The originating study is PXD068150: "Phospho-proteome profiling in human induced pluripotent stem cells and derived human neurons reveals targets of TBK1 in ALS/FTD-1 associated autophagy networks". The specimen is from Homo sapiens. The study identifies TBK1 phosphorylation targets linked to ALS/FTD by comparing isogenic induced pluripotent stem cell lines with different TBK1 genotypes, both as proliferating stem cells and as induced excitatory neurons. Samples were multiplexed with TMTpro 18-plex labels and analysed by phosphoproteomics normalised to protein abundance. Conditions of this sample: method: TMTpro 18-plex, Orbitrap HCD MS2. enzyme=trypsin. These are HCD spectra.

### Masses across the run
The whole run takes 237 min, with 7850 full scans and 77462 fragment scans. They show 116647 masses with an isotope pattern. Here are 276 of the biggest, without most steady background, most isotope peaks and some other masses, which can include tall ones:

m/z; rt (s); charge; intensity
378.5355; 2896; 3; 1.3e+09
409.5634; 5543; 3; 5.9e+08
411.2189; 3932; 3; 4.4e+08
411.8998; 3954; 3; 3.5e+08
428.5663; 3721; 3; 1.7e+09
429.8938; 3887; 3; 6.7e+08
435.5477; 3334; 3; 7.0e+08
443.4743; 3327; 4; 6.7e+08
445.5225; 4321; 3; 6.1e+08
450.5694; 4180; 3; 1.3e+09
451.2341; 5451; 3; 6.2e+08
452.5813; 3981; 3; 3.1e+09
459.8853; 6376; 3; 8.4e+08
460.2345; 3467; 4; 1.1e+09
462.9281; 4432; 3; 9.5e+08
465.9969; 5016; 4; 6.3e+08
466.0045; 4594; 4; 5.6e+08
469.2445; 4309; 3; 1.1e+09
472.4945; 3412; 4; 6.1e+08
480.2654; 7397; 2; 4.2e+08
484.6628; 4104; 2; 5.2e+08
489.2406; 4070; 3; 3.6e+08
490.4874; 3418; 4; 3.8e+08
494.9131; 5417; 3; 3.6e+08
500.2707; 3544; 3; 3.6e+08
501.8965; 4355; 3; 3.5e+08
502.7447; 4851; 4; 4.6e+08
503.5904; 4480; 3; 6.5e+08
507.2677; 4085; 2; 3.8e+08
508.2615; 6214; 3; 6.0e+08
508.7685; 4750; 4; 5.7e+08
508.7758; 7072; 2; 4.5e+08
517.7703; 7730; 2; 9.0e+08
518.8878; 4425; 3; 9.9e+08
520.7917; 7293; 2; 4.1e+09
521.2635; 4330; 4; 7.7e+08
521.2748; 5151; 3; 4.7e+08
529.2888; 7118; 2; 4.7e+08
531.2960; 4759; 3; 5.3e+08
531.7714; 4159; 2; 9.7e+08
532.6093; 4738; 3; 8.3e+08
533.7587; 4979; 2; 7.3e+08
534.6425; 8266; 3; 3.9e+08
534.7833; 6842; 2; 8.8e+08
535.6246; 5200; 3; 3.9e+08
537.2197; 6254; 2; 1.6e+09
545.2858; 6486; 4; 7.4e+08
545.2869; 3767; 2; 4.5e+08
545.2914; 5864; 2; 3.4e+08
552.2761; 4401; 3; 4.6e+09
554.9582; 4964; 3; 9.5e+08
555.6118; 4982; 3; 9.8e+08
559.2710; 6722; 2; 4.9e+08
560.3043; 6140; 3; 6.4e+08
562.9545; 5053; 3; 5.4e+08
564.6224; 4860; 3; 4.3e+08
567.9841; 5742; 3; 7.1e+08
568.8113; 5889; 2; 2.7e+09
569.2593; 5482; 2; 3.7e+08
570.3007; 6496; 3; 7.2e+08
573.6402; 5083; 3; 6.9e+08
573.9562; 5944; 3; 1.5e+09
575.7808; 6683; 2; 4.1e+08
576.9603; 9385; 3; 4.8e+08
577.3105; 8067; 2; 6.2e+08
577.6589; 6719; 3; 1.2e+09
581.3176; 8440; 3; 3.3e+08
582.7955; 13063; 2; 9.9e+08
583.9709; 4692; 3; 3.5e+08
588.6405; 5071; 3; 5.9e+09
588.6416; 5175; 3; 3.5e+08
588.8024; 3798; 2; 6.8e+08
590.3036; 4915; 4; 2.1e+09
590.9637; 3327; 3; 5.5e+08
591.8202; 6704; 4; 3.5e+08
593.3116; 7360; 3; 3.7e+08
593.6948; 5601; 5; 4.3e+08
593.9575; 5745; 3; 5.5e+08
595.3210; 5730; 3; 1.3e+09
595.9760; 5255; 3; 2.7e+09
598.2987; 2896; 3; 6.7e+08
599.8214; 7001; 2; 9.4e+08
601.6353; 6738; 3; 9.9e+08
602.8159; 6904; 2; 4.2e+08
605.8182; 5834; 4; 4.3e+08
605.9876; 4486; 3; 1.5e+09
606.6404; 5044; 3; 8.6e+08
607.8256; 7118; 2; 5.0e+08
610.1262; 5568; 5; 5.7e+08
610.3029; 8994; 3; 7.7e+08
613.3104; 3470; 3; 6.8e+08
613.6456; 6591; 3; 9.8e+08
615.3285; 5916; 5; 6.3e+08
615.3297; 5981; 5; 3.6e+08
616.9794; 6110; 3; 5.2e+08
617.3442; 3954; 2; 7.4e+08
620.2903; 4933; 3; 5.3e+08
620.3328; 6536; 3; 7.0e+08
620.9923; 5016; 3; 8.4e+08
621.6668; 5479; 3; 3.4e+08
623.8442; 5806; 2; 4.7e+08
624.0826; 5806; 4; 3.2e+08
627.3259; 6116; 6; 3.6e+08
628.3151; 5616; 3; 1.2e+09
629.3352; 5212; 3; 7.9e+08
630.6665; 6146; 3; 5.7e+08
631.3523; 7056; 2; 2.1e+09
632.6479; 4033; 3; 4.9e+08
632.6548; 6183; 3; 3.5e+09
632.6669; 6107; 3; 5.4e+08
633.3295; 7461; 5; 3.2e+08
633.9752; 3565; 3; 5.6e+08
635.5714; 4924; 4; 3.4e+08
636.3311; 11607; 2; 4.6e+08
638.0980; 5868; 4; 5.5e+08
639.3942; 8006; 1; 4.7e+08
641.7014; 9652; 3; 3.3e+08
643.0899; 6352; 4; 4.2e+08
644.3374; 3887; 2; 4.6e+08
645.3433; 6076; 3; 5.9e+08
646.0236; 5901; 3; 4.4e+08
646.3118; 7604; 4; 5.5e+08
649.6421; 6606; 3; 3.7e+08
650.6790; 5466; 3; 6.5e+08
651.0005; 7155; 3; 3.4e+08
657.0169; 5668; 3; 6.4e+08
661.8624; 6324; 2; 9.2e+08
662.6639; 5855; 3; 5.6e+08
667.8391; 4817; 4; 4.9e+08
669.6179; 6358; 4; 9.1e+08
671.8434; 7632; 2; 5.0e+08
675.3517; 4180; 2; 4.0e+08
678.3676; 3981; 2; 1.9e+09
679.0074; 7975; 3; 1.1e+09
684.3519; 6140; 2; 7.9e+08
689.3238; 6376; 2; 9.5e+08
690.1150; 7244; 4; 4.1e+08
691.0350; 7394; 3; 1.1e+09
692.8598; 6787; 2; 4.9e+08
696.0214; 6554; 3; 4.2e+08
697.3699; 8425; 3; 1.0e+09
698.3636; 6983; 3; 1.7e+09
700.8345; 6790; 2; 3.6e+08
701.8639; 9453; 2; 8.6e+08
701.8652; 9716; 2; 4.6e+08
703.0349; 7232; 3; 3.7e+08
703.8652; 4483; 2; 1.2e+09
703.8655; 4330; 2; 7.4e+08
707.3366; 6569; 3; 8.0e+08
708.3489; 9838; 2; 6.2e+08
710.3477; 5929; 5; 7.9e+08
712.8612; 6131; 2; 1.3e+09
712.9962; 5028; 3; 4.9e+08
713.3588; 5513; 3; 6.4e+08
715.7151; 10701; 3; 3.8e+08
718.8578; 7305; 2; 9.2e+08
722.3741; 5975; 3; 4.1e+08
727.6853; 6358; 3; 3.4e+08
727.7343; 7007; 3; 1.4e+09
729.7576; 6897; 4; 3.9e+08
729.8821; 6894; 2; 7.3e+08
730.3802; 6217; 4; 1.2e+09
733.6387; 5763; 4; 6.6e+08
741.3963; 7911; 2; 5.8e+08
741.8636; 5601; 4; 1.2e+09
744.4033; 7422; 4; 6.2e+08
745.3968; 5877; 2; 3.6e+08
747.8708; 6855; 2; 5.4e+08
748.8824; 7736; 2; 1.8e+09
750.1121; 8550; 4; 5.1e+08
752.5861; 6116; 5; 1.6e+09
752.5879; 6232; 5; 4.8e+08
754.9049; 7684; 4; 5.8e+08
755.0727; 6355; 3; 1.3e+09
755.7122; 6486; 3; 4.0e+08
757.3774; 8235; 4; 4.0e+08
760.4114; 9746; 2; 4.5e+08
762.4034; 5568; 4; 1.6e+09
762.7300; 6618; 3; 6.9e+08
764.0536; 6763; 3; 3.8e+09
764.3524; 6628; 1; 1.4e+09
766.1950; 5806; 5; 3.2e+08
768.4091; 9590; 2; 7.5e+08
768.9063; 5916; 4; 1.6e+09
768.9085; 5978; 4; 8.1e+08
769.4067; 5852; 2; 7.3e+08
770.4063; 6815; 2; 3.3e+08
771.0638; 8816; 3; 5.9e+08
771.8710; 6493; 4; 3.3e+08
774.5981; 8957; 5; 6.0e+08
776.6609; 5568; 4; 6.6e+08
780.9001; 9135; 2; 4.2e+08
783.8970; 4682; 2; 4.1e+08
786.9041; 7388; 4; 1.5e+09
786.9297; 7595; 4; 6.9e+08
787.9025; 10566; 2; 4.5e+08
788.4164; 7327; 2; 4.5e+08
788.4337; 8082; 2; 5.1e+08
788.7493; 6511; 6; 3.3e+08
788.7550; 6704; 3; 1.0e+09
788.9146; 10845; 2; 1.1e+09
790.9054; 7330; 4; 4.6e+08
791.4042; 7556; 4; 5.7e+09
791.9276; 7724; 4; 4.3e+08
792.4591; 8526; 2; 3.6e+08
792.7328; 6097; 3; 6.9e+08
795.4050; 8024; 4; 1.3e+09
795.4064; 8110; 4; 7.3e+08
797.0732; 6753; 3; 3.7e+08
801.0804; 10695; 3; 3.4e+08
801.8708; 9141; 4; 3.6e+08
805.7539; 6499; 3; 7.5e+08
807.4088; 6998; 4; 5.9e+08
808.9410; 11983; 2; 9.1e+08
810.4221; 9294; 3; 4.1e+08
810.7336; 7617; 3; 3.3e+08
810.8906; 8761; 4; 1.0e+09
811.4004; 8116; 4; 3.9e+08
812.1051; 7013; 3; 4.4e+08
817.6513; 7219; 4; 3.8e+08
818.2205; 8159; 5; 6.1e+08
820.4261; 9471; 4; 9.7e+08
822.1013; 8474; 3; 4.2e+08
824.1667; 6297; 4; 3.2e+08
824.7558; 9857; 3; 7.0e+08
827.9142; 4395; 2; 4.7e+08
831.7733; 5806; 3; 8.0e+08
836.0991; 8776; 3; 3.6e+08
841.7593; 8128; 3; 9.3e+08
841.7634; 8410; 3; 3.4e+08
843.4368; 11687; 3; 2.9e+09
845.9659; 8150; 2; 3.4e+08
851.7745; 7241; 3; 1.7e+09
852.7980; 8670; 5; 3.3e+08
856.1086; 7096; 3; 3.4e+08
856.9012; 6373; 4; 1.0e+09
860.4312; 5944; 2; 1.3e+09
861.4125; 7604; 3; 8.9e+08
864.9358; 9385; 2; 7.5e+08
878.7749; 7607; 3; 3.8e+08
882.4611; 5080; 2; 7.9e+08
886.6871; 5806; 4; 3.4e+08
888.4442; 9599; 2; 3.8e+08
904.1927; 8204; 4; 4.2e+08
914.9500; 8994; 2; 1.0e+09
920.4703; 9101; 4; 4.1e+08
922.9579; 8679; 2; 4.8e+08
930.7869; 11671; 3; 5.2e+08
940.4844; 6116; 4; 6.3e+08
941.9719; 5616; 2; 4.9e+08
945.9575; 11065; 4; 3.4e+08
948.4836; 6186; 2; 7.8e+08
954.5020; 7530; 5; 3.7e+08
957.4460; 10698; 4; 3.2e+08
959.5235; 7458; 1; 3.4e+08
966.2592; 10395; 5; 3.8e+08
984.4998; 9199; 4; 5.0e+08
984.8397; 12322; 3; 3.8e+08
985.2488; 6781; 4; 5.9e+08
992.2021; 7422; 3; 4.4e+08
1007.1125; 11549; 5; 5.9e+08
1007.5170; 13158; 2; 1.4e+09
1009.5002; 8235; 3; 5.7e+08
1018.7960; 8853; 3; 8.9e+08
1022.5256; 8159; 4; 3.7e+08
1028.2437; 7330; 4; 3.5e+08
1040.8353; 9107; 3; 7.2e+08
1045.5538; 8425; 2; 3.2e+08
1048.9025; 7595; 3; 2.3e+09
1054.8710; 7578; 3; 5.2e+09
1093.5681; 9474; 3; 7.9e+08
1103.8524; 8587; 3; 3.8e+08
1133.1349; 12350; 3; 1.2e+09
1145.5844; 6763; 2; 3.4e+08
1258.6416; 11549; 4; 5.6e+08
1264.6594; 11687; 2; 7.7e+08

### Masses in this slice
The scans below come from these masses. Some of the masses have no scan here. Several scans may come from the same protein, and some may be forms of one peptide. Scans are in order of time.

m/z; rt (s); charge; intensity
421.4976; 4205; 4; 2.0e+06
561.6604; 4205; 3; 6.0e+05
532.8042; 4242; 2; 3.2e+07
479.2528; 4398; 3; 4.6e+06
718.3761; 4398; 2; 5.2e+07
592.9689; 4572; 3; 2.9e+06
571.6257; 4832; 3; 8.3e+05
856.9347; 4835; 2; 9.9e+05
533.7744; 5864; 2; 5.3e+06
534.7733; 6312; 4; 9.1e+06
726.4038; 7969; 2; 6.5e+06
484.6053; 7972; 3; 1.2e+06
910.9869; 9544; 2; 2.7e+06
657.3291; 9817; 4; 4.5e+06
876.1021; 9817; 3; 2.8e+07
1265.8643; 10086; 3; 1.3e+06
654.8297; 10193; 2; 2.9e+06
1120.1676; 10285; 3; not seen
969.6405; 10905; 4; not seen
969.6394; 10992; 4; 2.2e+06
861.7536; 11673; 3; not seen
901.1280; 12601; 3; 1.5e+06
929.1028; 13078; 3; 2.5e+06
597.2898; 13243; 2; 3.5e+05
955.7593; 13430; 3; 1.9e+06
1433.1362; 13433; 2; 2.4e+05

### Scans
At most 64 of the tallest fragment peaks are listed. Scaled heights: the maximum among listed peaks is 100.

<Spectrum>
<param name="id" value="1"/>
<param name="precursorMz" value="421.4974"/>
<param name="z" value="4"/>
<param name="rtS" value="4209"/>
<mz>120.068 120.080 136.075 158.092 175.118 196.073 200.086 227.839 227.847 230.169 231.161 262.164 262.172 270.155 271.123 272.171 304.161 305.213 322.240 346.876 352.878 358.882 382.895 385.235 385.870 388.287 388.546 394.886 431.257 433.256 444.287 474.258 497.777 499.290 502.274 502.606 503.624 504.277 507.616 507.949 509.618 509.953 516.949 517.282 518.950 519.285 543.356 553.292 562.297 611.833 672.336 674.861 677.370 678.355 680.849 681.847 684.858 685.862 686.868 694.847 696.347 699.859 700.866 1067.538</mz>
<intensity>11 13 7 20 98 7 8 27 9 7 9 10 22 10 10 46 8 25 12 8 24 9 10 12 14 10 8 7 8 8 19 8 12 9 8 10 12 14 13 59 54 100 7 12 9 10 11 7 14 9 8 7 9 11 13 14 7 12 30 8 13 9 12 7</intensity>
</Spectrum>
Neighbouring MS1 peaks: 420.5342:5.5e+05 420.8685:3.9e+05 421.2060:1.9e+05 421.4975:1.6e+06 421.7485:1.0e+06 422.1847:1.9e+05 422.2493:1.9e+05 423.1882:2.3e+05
Suggested sequence: (tmtpro)-RVEEEK(tmtpro)ER 0.99
Peak assignments: 175.118 y1; 304.161 y2; 433.256 y4^2; 497.777 y5^2; 562.297 y6^2; 611.833 y7^2; 231.161 b1^2; 474.258 b5^2; 503.624 b7^3; 158.092 y1-NH3; 553.292 y6-H2O^2; 543.356 b2-NH3; 305.213 whole tag

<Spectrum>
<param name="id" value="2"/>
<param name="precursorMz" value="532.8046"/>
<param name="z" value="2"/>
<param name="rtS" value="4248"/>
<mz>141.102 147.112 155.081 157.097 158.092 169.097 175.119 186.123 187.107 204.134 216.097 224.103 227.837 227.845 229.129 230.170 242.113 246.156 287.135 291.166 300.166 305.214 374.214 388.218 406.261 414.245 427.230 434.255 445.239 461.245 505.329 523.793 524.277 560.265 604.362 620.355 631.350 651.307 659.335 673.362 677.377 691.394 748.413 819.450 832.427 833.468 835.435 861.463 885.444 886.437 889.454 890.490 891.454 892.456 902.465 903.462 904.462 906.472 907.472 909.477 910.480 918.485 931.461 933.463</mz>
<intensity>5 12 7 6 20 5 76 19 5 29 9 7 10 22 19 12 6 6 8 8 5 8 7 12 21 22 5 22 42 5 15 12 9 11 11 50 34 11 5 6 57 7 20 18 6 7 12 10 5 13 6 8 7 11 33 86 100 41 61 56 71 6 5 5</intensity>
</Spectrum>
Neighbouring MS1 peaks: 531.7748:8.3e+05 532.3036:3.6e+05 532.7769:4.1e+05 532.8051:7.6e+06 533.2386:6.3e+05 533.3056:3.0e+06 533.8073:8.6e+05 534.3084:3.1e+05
Suggested sequence: (tmtpro)-EVASGAAR 0.99
Peak assignments: 175.119 y1; 246.156 y2; 374.214 y4; 461.245 y5; 631.350 y7; 434.255 b1; 604.362 b3; 691.394 b4; 748.413 b5; 819.450 b6; 890.490 b7; 158.092 y1-NH3; 229.129 y2-NH3; 300.166 y3-NH3; 406.261 a1; 505.329 a2; 523.793 precursor-H2O^2; 216.097 ASG internal; 287.135 ASGA internal; 305.214 whole tag

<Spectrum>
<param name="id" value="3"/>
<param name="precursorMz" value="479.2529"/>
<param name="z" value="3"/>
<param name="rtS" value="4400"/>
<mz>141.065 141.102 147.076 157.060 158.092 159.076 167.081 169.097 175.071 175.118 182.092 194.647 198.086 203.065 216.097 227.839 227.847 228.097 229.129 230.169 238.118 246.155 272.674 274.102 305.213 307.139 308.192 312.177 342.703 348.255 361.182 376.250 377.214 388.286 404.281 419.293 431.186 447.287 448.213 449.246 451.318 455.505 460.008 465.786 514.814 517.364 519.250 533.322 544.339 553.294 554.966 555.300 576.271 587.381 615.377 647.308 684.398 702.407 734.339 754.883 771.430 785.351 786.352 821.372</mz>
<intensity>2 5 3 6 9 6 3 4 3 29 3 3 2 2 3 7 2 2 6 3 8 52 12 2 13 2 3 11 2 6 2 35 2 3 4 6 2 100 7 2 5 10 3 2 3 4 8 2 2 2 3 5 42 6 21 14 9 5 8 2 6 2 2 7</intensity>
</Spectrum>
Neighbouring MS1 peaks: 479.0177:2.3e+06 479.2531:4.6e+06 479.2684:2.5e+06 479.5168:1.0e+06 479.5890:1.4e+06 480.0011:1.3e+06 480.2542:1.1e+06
Suggested sequence: (tmtpro)-AAPASSAGASDAR 0.99
Peak assignments: 175.118 y1; 246.155 y2; 361.182 y3; 448.213 y4; 519.250 y5; 576.271 y6; 647.308 y7; 734.339 y8; 821.372 y9; 376.250 b1; 447.287 b2; 544.339 b3; 615.377 b4; 702.407 b5; 158.092 y1-NH3; 229.129 y2-NH3; 431.186 y4-NH3; 216.097 y4-NH3^2; 684.398 b5-H2O; 771.430 b6-H2O; 348.255 a1; 419.293 a2; 587.381 a4; 141.065 AS-H2O internal; 141.102 AP-CO internal; 147.076 SS-CO internal; 157.060 SS-H2O internal; 159.076 AS internal; 169.097 AP internal; 175.071 SS internal; 203.065 SD internal; 274.102 ASD internal; 305.213 whole tag

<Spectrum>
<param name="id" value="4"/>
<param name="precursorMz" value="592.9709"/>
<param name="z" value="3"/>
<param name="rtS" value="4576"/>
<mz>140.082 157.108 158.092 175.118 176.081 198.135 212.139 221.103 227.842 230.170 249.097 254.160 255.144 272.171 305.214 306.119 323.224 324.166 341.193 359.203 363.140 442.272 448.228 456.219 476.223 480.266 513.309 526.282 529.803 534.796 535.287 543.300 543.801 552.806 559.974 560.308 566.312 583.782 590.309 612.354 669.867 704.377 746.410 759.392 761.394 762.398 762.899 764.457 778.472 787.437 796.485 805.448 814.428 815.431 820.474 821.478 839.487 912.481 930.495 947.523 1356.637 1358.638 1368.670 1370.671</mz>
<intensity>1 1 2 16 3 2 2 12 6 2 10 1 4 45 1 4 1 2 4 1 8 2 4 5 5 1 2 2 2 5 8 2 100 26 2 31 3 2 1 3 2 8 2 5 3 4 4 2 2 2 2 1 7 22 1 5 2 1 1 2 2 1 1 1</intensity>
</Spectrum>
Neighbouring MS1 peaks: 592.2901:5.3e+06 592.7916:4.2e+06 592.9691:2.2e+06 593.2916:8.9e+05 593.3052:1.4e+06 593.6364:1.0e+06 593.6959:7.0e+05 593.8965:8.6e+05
Suggested sequence: (tmtpro)-HAYK(tmtpro)DDS(ph)PR 0.99
Peak assignments: 175.118 y1; 272.171 y2; 442.272 b1; 513.309 b2; 612.354 b5^2; 669.867 b6^2; 157.108 y1-H2O; 158.092 y1-NH3; 254.160 y2-H2O; 255.144 y2-NH3; 341.193 y3-H3PO4; 456.219 y4-H3PO4; 704.377 b7-H3PO4^2; 560.308 precursor-H3PO4^3; 305.214 whole tag

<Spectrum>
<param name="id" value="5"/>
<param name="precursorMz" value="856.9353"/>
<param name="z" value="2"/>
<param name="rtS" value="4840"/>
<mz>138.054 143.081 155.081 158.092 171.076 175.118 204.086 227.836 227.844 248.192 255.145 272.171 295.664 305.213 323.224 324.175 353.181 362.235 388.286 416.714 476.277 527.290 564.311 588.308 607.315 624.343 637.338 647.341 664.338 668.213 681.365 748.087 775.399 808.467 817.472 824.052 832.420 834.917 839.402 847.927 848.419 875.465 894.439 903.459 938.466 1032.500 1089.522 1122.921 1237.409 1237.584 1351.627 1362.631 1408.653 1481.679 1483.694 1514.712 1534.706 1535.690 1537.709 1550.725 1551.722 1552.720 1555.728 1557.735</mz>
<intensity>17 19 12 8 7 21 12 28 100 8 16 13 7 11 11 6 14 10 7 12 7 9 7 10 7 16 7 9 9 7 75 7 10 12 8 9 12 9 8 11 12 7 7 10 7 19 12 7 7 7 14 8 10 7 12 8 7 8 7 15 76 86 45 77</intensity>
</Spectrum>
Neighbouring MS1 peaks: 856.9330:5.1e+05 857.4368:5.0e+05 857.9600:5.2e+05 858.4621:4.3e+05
Suggested sequence: (tmtpro)-GGGGGGQGAEGPPGTPR 0.99
Peak assignments: 175.118 y1; 272.171 y2; 527.290 y5; 624.343 y6; 681.365 y7; 938.466 y10; 1237.584 y14; 1351.627 y16; 362.235 b1; 476.277 b3; 647.341 b6; 775.399 b7; 832.420 b8; 903.459 b9; 1032.500 b10; 1089.522 b11; 158.092 y1-NH3; 255.145 y2-NH3; 607.315 y6-NH3; 664.338 y7-NH3; 875.465 a9; 847.927 precursor-H2O^2; 848.419 precursor-NH3^2; 353.181 PPGT internal; 305.213 whole tag

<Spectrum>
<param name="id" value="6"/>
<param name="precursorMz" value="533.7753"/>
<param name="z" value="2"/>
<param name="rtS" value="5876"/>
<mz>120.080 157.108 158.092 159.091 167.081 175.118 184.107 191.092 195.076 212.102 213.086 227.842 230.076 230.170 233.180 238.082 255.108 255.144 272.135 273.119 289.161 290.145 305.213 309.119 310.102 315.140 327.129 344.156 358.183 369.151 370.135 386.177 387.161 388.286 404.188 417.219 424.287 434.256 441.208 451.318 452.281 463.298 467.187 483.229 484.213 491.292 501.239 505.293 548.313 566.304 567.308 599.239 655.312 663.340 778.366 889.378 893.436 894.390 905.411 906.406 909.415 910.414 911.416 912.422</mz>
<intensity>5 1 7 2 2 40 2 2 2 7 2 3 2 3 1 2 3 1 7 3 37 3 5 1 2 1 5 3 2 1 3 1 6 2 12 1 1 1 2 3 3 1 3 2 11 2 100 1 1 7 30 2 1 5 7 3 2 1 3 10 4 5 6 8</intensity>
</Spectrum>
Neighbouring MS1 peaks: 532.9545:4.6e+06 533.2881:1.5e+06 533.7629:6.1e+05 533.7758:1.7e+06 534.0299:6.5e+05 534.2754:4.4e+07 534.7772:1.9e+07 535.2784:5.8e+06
Suggested sequence: (tmtpro)-EAGTDNR 0.55
Peak assignments: 175.118 y1; 289.161 y2; 404.188 y3; 434.256 b1; 505.293 b2; 157.108 y1-H2O; 158.092 y1-NH3; 272.135 y2-NH3; 386.177 y3-H2O; 387.161 y3-NH3; 273.119 y5-NH3^2; 305.213 whole tag

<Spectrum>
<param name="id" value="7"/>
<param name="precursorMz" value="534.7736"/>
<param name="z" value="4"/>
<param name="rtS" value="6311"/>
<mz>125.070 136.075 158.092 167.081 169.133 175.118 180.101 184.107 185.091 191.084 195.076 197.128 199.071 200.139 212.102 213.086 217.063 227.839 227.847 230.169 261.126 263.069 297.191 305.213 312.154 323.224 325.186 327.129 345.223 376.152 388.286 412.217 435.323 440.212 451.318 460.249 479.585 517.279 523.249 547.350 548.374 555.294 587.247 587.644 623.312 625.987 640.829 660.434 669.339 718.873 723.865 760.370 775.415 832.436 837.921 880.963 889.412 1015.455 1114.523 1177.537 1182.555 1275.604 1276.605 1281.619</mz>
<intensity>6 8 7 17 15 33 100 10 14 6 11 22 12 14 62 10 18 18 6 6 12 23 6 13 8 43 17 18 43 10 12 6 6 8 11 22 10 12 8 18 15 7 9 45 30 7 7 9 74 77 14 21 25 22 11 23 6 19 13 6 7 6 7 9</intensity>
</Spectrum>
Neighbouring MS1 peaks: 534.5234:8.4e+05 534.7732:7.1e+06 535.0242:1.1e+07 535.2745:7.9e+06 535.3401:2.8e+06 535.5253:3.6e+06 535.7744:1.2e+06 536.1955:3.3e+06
Suggested sequence: (tmtpro)-IM(ox)DPNIVGSEHYDVAR 0.90
Peak assignments: 175.118 y1; 345.223 y3; 460.249 y4; 623.312 y5; 760.370 y6; 889.412 y7; 158.092 y1-NH3; 1015.455 y9-H2O; 1114.523 y10-H2O; 136.075 Y immonium; 305.213 whole tag

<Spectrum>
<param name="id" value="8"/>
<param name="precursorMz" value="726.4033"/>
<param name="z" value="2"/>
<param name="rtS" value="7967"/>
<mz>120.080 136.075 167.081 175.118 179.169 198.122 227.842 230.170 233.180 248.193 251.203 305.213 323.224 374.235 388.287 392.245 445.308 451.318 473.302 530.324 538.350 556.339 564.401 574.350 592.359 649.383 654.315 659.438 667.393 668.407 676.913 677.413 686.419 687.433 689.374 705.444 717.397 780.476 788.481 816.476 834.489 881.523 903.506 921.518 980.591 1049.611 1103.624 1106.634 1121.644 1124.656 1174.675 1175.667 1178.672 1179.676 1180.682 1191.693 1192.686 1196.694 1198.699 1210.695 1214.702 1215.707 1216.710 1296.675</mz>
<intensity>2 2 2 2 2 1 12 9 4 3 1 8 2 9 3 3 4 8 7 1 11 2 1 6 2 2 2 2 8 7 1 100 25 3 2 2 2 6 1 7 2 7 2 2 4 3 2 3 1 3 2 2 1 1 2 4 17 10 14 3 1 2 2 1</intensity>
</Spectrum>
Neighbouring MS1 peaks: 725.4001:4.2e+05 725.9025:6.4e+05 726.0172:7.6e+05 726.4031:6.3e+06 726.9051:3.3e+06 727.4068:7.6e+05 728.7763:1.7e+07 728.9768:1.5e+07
Suggested sequence: (tmtpro)-S(ph)VTLESK(tmtpro) 0.99
Peak assignments: 451.318 y1; 538.350 y2; 667.393 y3; 780.476 y4; 881.523 y5; 980.591 y6; 649.383 y3-H2O; 473.302 b2-H3PO4; 574.350 b3-H3PO4; 654.315 b3-H2O; 687.433 b4-H3PO4; 816.476 b5-H3PO4; 903.506 b6-H3PO4; 677.413 precursor-H3PO4^2; 717.397 precursor-H2O^2; 305.213 whole tag

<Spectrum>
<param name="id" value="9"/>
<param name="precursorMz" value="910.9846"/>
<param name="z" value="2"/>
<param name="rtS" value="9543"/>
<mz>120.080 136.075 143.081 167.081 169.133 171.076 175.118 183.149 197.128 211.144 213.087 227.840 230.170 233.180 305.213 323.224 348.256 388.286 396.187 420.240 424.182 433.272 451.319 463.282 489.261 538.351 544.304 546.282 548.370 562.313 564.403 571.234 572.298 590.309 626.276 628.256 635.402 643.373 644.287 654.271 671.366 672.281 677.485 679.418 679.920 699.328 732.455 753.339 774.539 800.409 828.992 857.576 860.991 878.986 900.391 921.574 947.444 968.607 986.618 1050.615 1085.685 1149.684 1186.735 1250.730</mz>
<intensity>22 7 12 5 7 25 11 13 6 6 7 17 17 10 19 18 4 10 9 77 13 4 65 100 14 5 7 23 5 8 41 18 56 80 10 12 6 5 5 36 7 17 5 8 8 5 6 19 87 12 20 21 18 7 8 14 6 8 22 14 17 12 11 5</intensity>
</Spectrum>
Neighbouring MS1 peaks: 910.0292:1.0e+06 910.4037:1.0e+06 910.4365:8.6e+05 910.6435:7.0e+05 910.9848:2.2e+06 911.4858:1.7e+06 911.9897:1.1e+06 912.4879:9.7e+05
Suggested sequence: (tmtpro)-DC(triox)TVEM(ox)PILK(tmtpro) 0.90
Peak assignments: 451.319 y1; 564.403 y2; 677.485 y3; 774.539 y4; 921.574 y5; 1050.615 y6; 1149.684 y7; 1250.730 y8; 420.240 b1; 571.234 b2; 672.281 b3; 900.391 b5; 857.576 y5-CH4SO; 986.618 y6-CH4SO; 1085.685 y7-CH4SO; 1186.735 y8-CH4SO; 654.271 b3-H2O; 753.339 b4-H2O; 644.287 a3; 878.986 precursor-CH4SO^2; 305.213 whole tag

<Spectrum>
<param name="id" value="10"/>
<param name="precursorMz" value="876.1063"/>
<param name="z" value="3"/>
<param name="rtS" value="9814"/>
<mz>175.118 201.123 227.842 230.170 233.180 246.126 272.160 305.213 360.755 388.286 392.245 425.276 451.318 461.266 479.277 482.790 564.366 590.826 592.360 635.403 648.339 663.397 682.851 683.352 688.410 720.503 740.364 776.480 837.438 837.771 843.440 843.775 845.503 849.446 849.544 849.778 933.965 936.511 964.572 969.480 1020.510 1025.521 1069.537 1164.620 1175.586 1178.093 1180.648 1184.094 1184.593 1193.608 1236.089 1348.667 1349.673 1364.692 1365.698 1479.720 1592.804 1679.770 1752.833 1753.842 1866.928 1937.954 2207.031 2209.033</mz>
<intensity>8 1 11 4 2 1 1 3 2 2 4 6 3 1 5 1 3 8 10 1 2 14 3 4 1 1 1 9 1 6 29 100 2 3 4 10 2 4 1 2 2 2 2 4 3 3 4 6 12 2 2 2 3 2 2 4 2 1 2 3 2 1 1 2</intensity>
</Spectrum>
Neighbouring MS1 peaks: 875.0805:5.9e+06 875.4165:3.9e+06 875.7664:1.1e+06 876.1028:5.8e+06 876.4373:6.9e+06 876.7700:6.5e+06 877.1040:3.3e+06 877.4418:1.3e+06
Suggested sequence: (tmtpro)-SSLALC(cam)LDS(ph)DSEDELK(tmtpro)R 0.99
Peak assignments: 175.118 y1; 720.503 y3; 360.755 y3^2; 849.544 y4; 425.276 y4^2; 964.572 y5; 482.790 y5^2; 1180.648 y7; 590.826 y7^2; 648.339 y8^2; 392.245 b1; 479.277 b2; 592.360 b3; 663.397 b4; 776.480 b5; 936.511 b6; 1164.620 b8; 1364.692 y9-H3PO4; 682.851 y9-H3PO4^2; 1479.720 y10-H3PO4; 740.364 y10-H3PO4^2; 1592.804 y11-H3PO4; 1752.833 y12-H3PO4; 1025.521 y15-H3PO4^2; 461.266 b2-H2O; 1348.667 b10-H3PO4; 1679.770 b13-H3PO4; 564.366 a3; 635.403 a4; 843.440 precursor-H3PO4^3; 201.123 SL internal; 272.160 SLA internal; 305.213 whole tag; 683.352 y9-H3PO4^2 13C; 1349.673 b10-H3PO4 13C; 1365.698 y9-H3PO4 13C; 1753.842 y12-H3PO4 13C

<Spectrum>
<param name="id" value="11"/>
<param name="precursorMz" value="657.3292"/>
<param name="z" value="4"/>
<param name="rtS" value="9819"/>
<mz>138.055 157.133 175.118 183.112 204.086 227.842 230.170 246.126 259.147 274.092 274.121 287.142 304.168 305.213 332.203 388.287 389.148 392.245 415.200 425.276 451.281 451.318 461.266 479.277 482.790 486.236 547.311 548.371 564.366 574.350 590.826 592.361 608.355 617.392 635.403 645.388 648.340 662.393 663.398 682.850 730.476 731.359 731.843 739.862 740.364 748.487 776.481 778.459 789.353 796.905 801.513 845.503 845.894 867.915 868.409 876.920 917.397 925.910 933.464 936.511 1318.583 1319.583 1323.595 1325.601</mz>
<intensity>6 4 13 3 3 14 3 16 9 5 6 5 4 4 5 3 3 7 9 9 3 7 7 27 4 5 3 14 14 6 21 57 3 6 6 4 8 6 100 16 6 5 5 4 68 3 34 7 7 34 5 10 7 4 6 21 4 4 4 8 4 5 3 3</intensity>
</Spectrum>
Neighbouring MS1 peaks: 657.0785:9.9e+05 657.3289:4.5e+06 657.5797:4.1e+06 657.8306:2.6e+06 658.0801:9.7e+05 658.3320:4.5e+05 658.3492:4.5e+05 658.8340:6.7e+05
The same neutral mass as scan 10, at another charge and at about the same time. Recurring here: scan 10's b4, b5, b6, y1, y4^2, y5^2, y7^2 and y8^2.
Suggested sequence: (tmtpro)-SSLALC(cam)LDS(ph)DSEDELK(tmtpro)R 0.99
Peak assignments: 175.118 y1; 425.276 y4^2; 482.790 y5^2; 547.311 y6^2; 590.826 y7^2; 648.340 y8^2; 731.843 y9^2; 789.353 y10^2; 845.894 y11^2; 925.910 y12^2; 392.245 b1; 479.277 b2; 592.361 b3; 663.398 b4; 776.481 b5; 936.511 b6; 682.850 y9-H3PO4^2; 740.364 y10-H3PO4^2; 796.905 y11-H3PO4^2; 876.920 y12-H3PO4^2; 917.397 y12-NH3^2; 933.464 y13-H3PO4^2; 461.266 b2-H2O; 574.350 b3-H2O; 645.388 b4-H2O; 451.281 a2; 564.366 a3; 635.403 a4; 748.487 a5; 246.126 LC(cam)-CO internal; 274.121 LC(cam) internal; 389.148 C(cam)LD internal; 305.213 whole tag

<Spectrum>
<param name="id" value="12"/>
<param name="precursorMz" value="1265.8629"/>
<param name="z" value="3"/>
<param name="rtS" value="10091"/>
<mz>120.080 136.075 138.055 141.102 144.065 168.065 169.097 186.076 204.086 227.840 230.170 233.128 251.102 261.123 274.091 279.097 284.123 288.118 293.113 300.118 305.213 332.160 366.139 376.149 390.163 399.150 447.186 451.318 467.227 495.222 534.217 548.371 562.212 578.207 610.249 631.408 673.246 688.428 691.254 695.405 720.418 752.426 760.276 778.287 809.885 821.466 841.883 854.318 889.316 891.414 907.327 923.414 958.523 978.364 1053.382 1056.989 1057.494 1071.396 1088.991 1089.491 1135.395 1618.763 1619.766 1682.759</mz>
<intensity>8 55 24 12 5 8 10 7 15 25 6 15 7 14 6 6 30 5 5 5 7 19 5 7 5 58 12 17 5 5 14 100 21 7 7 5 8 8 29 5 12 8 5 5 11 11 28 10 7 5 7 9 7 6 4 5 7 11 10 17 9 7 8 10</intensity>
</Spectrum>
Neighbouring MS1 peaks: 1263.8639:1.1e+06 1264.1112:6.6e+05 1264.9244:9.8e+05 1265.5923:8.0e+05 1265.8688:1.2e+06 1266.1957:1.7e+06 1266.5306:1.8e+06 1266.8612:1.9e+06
Suggested sequence: (ac)-SYPADDYESEAAYDPYAYPSDYDM(ox)HTGDPK(tmtpro) 0.90
Peak assignments: 451.318 y1; 548.371 y2; 720.418 y4; 821.466 y5; 958.523 y6; 1682.759 y12; 841.883 y12^2; 923.414 y13^2; 1088.991 y16^2; 293.113 b2; 390.163 b3; 691.254 b6; 854.318 b7; 1618.763 y12-CH4SO; 809.885 y12-CH4SO^2; 891.414 y13-CH4SO^2; 1056.989 y16-CH4SO^2; 673.246 b6-H2O; 284.123 PAD internal; 288.118 SEA internal; 300.118 PSD internal; 332.160 YPA internal; 376.149 YDP internal; 399.150 PADD internal; 447.186 YPAD internal; 495.222 PYAY internal; 562.212 PADDY internal; 578.207 PSDYD internal; 136.075 Y immonium; 305.213 whole tag; 1057.494 y16-CH4SO^2 13C; 1089.491 y16^2 13C; 1619.766 y12-CH4SO 13C

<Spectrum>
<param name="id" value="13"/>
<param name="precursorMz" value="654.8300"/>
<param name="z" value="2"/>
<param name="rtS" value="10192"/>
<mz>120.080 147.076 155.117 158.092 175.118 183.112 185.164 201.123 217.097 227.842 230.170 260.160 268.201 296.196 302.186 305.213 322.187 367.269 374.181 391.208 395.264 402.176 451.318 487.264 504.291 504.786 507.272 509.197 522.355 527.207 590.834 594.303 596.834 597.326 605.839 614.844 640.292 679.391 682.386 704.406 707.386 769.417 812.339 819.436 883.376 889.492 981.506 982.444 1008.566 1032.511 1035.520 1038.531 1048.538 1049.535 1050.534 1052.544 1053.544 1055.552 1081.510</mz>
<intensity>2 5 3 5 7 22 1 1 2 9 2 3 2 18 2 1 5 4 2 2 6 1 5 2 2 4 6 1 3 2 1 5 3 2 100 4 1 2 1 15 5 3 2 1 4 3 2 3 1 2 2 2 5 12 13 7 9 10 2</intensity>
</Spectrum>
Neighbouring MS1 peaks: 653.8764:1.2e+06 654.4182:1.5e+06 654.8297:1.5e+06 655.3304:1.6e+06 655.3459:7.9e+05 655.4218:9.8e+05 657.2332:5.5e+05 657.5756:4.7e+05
Suggested sequence: (tmtpro)-SDSLLS(ph)FR 0.99
Peak assignments: 175.118 y1; 322.187 y2; 507.272 b2; 594.303 b3; 707.386 b4; 158.092 y1-NH3; 391.208 y3-H3PO4; 504.291 y4-H3PO4; 704.406 y6-H3PO4; 819.436 y7-H3PO4; 889.492 b6-H3PO4; 679.391 a4; 605.839 precursor-H3PO4^2; 183.112 SL-H2O internal; 201.123 SL internal; 120.080 F immonium; 305.213 whole tag

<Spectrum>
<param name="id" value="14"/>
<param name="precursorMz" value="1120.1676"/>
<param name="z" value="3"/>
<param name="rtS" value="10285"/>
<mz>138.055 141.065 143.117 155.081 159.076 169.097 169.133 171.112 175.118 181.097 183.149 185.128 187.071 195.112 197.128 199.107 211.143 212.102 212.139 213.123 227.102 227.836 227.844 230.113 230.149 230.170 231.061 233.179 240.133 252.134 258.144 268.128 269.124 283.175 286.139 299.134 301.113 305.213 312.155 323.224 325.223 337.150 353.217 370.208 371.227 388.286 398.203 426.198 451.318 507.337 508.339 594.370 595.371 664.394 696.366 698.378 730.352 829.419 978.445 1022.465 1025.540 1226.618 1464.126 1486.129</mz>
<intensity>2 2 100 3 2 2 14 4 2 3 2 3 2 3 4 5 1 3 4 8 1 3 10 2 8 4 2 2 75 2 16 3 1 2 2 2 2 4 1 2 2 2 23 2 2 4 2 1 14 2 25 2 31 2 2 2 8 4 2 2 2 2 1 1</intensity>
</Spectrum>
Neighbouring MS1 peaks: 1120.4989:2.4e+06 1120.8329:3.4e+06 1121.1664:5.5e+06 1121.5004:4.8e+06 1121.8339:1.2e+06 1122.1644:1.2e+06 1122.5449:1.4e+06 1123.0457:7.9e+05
Suggested sequence: none found

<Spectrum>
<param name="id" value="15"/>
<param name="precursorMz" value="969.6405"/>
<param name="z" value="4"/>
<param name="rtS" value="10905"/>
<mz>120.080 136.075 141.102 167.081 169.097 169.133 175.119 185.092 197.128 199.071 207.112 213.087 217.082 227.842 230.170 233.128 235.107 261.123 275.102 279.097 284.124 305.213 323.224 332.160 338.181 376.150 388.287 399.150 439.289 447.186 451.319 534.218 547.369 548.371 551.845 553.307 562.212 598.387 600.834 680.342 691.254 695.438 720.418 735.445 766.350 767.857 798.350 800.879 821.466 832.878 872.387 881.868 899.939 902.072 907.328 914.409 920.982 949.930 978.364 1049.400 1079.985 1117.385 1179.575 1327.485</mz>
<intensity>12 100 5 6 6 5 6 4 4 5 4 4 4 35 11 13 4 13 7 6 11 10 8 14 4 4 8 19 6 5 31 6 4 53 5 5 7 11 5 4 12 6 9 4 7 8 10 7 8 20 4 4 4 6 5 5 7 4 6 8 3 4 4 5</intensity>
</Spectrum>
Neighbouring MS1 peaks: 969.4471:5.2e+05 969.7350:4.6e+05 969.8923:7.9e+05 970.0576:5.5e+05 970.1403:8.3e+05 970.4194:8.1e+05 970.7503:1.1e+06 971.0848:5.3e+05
Relative to scan 12, this peptide measures about 79.97 Da heavier. The peaks in common include that scan's b6, y1, y2, y4 and y5. Shifted by that mass, divided by the ion's charge: scan 12's y12^2 to 881.868.
Suggested sequence: (ac)-SYPADDYESEAAYDPYAYPS(ph)DYDM(ox)HTGDPK(tmtpro) 0.90
Peak assignments: 451.319 y1; 548.371 y2; 720.418 y4; 821.466 y5; 881.868 y12^2; 691.254 b6; 832.878 y12-H3PO4^2; 914.409 y13-H3PO4^2; 949.930 y14-H3PO4^2; 1079.985 y16-H3PO4^2; 275.102 b2-H2O; 141.102 PA-CO internal; 169.097 PA internal; 185.092 DP-CO internal; 199.071 ES-H2O internal; 207.112 AY-CO internal; 213.087 DP internal; 217.082 ES internal; 233.128 YP-CO internal; 235.107 AY internal; 261.123 YP internal; 279.097 DY internal; 284.124 PAD internal; 332.160 YPA internal; 376.150 YDP internal; 399.150 PADD internal; 447.186 YPAD internal; 562.212 PADDY internal; 136.075 Y immonium; 305.213 whole tag

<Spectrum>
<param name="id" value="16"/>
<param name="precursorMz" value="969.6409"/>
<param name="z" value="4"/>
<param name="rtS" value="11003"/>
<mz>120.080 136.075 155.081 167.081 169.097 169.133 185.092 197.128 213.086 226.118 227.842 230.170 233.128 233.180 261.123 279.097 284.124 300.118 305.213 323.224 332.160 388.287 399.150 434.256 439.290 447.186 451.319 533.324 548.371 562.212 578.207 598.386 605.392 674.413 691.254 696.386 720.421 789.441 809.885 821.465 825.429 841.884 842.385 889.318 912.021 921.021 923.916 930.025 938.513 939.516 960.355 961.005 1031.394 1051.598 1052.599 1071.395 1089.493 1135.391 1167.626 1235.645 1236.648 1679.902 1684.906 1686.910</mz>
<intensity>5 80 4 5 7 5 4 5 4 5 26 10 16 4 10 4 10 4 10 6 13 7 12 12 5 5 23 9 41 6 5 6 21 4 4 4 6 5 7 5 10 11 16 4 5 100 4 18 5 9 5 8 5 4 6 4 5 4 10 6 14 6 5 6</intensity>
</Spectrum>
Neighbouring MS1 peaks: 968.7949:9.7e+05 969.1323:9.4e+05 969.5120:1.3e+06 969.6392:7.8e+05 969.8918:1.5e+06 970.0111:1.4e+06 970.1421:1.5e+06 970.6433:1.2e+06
Suggested sequence: (ac)-SYPADDYES(ph)EAAYDPYAYPSDYDM(ox)HTGDPK(tmtpro) 0.15 or (ac)-SYPADDYESEAAYDPYAY(ph)PSDYDM(ox)HTGDPK(tmtpro) 0.10 or (ac)-SYPADDYESEAAYDPY(ph)AYPSDYDM(ox)HTGDPK(tmtpro) 0.10 or (ac)-SYPADDYESEAAY(ph)DPYAYPSDYDM(ox)HTGDPK(tmtpro) 0.10
Peak assignments (first sequence): 451.319 y1; 548.371 y2; 720.421 y4; 821.465 y5; 841.884 y12^2; 691.254 b6; 809.885 y12-CH4SO^2; 284.124 PAD internal; 300.118 PSD internal; 332.160 YPA internal; 399.150 PADD internal; 447.186 YPAD internal; 562.212 PADDY internal; 578.207 PSDYD internal; 136.075 Y immonium; 305.213 whole tag; 842.385 y12^2 13C

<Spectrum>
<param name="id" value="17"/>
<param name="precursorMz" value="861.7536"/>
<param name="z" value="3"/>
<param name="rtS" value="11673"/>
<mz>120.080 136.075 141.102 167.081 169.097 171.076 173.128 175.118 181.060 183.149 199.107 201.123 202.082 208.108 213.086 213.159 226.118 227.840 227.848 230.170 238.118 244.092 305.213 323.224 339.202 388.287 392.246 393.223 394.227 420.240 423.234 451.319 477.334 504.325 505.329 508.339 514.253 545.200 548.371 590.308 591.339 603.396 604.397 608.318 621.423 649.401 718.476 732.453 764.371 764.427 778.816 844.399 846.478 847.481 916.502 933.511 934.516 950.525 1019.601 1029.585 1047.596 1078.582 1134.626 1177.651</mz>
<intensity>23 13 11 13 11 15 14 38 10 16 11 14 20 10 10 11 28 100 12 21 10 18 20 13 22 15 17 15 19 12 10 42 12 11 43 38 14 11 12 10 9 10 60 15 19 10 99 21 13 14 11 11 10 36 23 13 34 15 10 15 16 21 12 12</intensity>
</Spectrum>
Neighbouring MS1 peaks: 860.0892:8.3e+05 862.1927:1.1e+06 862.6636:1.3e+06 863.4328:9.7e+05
Suggested sequence: (tmtpro)-DTSSS(ph)PTTGSTVQSVDLIFTR 0.60 or (tmtpro)-DTSS(ph)SPTTGSTVQSVDLIFTR 0.30
Peak assignments (first sequence): 175.118 y1; 423.234 y3; 649.401 y5; 764.427 y6; 950.525 y8; 1078.582 y9; 1177.651 y10; 420.240 b1; 608.318 b3; 590.308 b3-H2O; 764.371 b5-H3PO4; 392.246 a1; 120.080 F immonium; 305.213 whole tag

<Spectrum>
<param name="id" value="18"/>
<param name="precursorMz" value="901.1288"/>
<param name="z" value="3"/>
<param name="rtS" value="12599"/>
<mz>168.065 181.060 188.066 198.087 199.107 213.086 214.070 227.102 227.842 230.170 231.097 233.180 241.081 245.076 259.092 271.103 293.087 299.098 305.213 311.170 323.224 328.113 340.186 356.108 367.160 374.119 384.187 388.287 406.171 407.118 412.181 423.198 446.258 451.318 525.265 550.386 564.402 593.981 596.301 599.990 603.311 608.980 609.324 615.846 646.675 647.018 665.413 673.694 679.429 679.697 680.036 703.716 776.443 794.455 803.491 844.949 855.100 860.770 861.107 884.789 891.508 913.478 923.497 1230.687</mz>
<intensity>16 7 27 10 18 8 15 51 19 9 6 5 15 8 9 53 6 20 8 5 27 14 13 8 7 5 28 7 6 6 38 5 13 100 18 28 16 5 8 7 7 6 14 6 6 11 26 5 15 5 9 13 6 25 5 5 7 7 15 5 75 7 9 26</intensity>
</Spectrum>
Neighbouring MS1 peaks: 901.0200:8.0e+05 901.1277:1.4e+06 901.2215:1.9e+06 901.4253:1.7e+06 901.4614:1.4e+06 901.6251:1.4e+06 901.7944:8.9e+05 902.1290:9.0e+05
Suggested sequence: unassigned

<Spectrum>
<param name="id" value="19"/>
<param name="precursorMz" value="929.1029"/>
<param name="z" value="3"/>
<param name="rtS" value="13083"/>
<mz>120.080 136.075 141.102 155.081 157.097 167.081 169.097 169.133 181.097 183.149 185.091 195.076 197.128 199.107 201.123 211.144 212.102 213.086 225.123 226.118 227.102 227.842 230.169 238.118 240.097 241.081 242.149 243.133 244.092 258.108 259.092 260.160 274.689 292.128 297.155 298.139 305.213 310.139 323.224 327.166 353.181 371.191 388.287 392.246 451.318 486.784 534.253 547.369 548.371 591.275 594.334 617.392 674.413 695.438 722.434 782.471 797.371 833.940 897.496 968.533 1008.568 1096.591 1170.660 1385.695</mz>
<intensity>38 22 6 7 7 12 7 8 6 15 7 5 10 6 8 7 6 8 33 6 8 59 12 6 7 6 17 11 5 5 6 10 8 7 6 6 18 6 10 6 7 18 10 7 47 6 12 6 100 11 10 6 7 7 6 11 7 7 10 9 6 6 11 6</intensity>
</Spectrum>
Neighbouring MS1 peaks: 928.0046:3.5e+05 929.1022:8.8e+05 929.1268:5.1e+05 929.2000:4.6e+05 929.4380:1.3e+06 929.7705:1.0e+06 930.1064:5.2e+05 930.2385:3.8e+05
Suggested sequence: (ac)-SLQYGAEETPLAGS(ph)YGAADSFPK(tmtpro) 0.80 or (ac)-SLQYGAEET(ph)PLAGSYGAADSFPK(tmtpro) 0.20
Peak assignments (first sequence): 451.318 y1; 548.371 y2; 274.689 y2^2; 695.438 y3; 782.471 y4; 897.496 y5; 968.533 y6; 1096.591 y8; 243.133 b2; 371.191 b3; 534.253 b4; 591.275 b5; 1385.695 y11-H3PO4; 833.940 y14-H3PO4^2; 225.123 b2-H2O; 353.181 b3-H2O; 181.097 TP-H2O internal; 183.149 PL-CO internal; 199.107 TP internal; 211.144 PL internal; 240.097 GAE-H2O internal; 241.081 EE-H2O internal; 242.149 LQ internal; 258.108 GAE internal; 259.092 EE internal; 292.128 QY internal; 120.080 F immonium; 136.075 Y immonium; 305.213 whole tag

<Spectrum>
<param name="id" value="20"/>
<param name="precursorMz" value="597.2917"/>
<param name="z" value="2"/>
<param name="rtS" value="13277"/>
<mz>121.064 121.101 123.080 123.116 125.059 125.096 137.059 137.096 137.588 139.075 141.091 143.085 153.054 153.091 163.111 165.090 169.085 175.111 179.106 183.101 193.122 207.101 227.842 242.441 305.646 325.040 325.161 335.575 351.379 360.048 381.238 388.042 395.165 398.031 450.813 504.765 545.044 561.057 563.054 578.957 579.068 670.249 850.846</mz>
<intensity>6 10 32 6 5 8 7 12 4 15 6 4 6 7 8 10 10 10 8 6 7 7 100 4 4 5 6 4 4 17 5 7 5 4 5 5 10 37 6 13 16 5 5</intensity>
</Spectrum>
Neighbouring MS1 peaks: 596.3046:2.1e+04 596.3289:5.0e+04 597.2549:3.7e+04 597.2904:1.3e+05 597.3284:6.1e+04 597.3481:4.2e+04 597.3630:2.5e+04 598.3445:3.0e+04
Suggested sequence: unknown

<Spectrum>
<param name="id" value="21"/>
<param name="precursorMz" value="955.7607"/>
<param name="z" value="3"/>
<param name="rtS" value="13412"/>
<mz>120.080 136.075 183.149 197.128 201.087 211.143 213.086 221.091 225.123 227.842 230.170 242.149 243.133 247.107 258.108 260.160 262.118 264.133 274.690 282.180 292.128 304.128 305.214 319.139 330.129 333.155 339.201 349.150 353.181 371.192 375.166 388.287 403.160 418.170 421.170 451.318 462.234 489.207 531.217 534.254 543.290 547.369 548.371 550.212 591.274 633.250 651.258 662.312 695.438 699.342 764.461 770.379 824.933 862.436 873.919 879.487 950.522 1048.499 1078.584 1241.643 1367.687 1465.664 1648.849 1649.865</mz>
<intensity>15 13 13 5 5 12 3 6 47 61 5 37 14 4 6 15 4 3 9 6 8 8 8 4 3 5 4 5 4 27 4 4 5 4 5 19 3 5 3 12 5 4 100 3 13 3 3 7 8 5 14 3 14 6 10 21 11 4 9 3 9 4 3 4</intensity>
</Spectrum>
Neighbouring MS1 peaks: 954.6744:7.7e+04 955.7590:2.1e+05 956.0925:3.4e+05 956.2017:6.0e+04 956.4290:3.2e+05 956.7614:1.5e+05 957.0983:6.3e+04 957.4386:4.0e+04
Suggested sequence: (ac)-SLQYGAEETPLAGS(ph)YGAADS(ph)FPK(tmtpro) 0.75 or (ac)-SLQYGAEET(ph)PLAGSYGAADS(ph)FPK(tmtpro) 0.20
Peak assignments (first sequence): 451.318 y1; 548.371 y2; 274.690 y2^2; 695.438 y3; 862.436 y4; 1048.499 y6; 243.133 b2; 371.192 b3; 534.254 b4; 591.274 b5; 662.312 b6; 764.461 y4-H3PO4; 879.487 y5-H3PO4; 950.522 y6-H3PO4; 1078.584 y8-H3PO4; 1241.643 y9-H3PO4; 1465.664 y11-H3PO4; 873.919 y14-H3PO4^2; 225.123 b2-H2O; 353.181 b3-H2O; 183.149 PL-CO internal; 201.087 AE internal; 211.143 PL internal; 221.091 YG internal; 242.149 LQ internal; 258.108 GAE internal; 264.133 QY-CO internal; 282.180 PLA internal; 292.128 QY internal; 330.129 AEE internal; 339.201 PLAG internal; 349.150 QYG internal; 421.170 YGAE internal; 462.234 LQYG internal; 120.080 F immonium; 136.075 Y immonium; 305.214 whole tag

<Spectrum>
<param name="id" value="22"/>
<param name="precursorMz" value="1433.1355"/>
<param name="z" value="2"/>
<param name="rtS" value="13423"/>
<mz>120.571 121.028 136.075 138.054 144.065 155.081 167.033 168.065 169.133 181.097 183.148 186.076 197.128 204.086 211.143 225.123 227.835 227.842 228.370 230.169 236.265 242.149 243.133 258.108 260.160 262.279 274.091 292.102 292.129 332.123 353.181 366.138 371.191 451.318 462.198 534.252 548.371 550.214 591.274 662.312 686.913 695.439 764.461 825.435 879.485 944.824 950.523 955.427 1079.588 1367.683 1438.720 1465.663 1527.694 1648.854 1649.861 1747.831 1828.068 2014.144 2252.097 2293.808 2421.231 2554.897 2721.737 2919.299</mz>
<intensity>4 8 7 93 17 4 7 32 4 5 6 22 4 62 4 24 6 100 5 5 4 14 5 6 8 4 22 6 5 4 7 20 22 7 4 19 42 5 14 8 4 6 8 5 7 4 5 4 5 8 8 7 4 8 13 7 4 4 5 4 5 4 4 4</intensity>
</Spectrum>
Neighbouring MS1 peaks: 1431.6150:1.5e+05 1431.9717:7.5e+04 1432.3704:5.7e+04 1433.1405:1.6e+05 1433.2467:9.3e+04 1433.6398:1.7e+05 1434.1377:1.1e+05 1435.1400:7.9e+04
Suggested sequence: (ac)-SLQYGAEETPLAGS(ph)YGAADS(ph)FPK(tmtpro) 0.60 or (ac)-SLQYGAEETPLAGSY(ph)GAADS(ph)FPK(tmtpro) 0.35
Peak assignments (first sequence): 451.318 y1; 548.371 y2; 695.439 y3; 243.133 b2; 371.191 b3; 534.252 b4; 591.274 b5; 662.312 b6; 764.461 y4-H3PO4; 879.485 y5-H3PO4; 950.523 y6-H3PO4; 1465.663 y11-H3PO4; 225.123 b2-H2O; 353.181 b3-H2O; 242.149 LAG internal; 258.108 GAE internal; 292.129 YGA internal; 136.075 Y immonium

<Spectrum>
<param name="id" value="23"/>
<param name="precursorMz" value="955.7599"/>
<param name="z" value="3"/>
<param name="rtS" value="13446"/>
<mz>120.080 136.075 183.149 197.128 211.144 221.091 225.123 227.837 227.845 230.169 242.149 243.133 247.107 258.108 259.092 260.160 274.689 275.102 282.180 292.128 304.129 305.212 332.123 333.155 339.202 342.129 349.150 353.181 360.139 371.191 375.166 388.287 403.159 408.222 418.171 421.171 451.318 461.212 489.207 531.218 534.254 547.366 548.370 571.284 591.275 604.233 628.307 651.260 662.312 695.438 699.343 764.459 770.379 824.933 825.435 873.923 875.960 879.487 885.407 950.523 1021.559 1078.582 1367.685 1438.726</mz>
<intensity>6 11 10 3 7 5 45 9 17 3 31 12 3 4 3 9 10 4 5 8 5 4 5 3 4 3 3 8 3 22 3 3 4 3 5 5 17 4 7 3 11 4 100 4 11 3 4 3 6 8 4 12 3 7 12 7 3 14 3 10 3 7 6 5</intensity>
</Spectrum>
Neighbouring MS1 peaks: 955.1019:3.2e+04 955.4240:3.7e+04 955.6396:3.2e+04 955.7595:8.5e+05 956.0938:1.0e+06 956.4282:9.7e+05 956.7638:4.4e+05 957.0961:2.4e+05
Suggested sequence: (ac)-SLQYGAEETPLAGS(ph)YGAADS(ph)FPK(tmtpro) 0.65 or (ac)-SLQYGAEET(ph)PLAGSYGAADS(ph)FPK(tmtpro) 0.20 or (ac)-SLQYGAEETPLAGSY(ph)GAADS(ph)FPK(tmtpro) 0.10
Peak assignments (first sequence): 451.318 y1; 548.370 y2; 274.689 y2^2; 695.438 y3; 243.133 b2; 371.191 b3; 534.254 b4; 591.275 b5; 662.312 b6; 764.459 y4-H3PO4; 879.487 y5-H3PO4; 950.523 y6-H3PO4; 1021.559 y7-H3PO4; 1078.582 y8-H3PO4; 873.923 y14-H3PO4^2; 225.123 b2-H2O; 353.181 b3-H2O; 183.149 PL-CO internal; 211.144 PL internal; 221.091 YG internal; 242.149 LQ internal; 258.108 GAE internal; 259.092 EE internal; 282.180 PLA internal; 292.128 QY internal; 339.202 PLAG internal; 342.129 EET-H2O internal; 349.150 QYG internal; 360.139 EET internal; 421.171 YGAE internal; 120.080 F immonium; 136.075 Y immonium; 305.212 whole tag

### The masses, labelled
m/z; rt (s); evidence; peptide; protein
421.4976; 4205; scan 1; (tmtpro)-RVEEEK(tmtpro)ER; AKAP17A
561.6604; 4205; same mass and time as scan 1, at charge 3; (tmtpro)-RVEEEK(tmtpro)ER; AKAP17A
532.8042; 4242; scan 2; (tmtpro)-EVASGAAR; CTBP1 (or a close relative)
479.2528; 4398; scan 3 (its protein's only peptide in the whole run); (tmtpro)-AAPASSAGASDAR; LPCAT1 (rests on one peptide)
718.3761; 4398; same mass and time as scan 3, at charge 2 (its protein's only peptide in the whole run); (tmtpro)-AAPASSAGASDAR; LPCAT1 (rests on one peptide)
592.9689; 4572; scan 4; (tmtpro)-HAYK(tmtpro)DDS(ph)PR; AKAP17A
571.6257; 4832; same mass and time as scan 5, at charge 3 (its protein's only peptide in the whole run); (tmtpro)-GGGGGGQGAEGPPGTPR; ARHGEF40 (rests on one peptide)
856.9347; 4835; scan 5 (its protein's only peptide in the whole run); (tmtpro)-GGGGGGQGAEGPPGTPR; ARHGEF40 (rests on one peptide)
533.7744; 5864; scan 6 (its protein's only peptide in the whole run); (tmtpro)-EAGTDNR (uncertain); TRMT6, if the peptide is right (rests on one peptide)
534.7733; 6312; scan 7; (tmtpro)-IM(ox)DPNIVGSEHYDVAR; ATP5F1B
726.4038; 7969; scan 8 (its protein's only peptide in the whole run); (tmtpro)-S(ph)VTLESK(tmtpro); MRPS9 (rests on one peptide)
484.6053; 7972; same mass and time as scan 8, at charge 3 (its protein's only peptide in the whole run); (tmtpro)-S(ph)VTLESK(tmtpro); MRPS9 (rests on one peptide)
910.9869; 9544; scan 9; (tmtpro)-DC(triox)TVEM(ox)PILK(tmtpro); CTBP1 (or a close relative)
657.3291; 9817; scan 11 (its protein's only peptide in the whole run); (tmtpro)-SSLALC(cam)LDS(ph)DSEDELK(tmtpro)R; USP37 (rests on one peptide)
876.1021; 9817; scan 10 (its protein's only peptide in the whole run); (tmtpro)-SSLALC(cam)LDS(ph)DSEDELK(tmtpro)R; USP37 (rests on one peptide)
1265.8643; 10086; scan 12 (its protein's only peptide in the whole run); (ac)-SYPADDYESEAAYDPYAYPSDYDM(ox)HTGDPK(tmtpro); EIF3L (rests on one peptide)
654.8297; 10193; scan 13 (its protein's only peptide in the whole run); (tmtpro)-SDSLLS(ph)FR; CDC42EP1 (rests on one peptide)
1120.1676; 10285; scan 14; unassigned; -
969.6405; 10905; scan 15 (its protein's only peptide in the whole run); (ac)-SYPADDYESEAAYDPYAYPS(ph)DYDM(ox)HTGDPK(tmtpro); EIF3L (rests on one peptide)
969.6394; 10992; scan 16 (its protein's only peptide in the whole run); (ac)-SYPADDYES(ph)EAAYDPYAYPSDYDM(ox)HTGDPK(tmtpro) (only a guess); EIF3L, if the peptide is right (rests on one peptide)
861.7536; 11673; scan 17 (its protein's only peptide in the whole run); (tmtpro)-DTSSS(ph)PTTGSTVQSVDLIFTR (site uncertain); RWDD2B (rests on one peptide)
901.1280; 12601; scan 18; unassigned; -
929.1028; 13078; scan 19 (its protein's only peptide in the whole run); (ac)-SLQYGAEETPLAGS(ph)YGAADSFPK(tmtpro) (site uncertain); RRAGC (rests on one peptide)
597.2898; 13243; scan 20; unassigned; -
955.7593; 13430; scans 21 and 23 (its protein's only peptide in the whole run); (ac)-SLQYGAEETPLAGS(ph)YGAADS(ph)FPK(tmtpro) (site uncertain); RRAGC (rests on one peptide)
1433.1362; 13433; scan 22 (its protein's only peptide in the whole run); (ac)-SLQYGAEETPLAGS(ph)YGAADS(ph)FPK(tmtpro) (site uncertain); RRAGC (rests on one peptide)

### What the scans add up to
- Scans 1 and 4: 2 peptides of A-kinase anchor protein 17A (AKAP17A, Q02040). These scans cover residues 416-423 and 627-635 of its 695 residues.
- Scans 2 and 9: 2 peptides of C-terminal-binding protein 1 (CTBP1, Q13363). These scans cover residues 37-46 and 164-171 of its 440 residues. Each could also come from a close relative.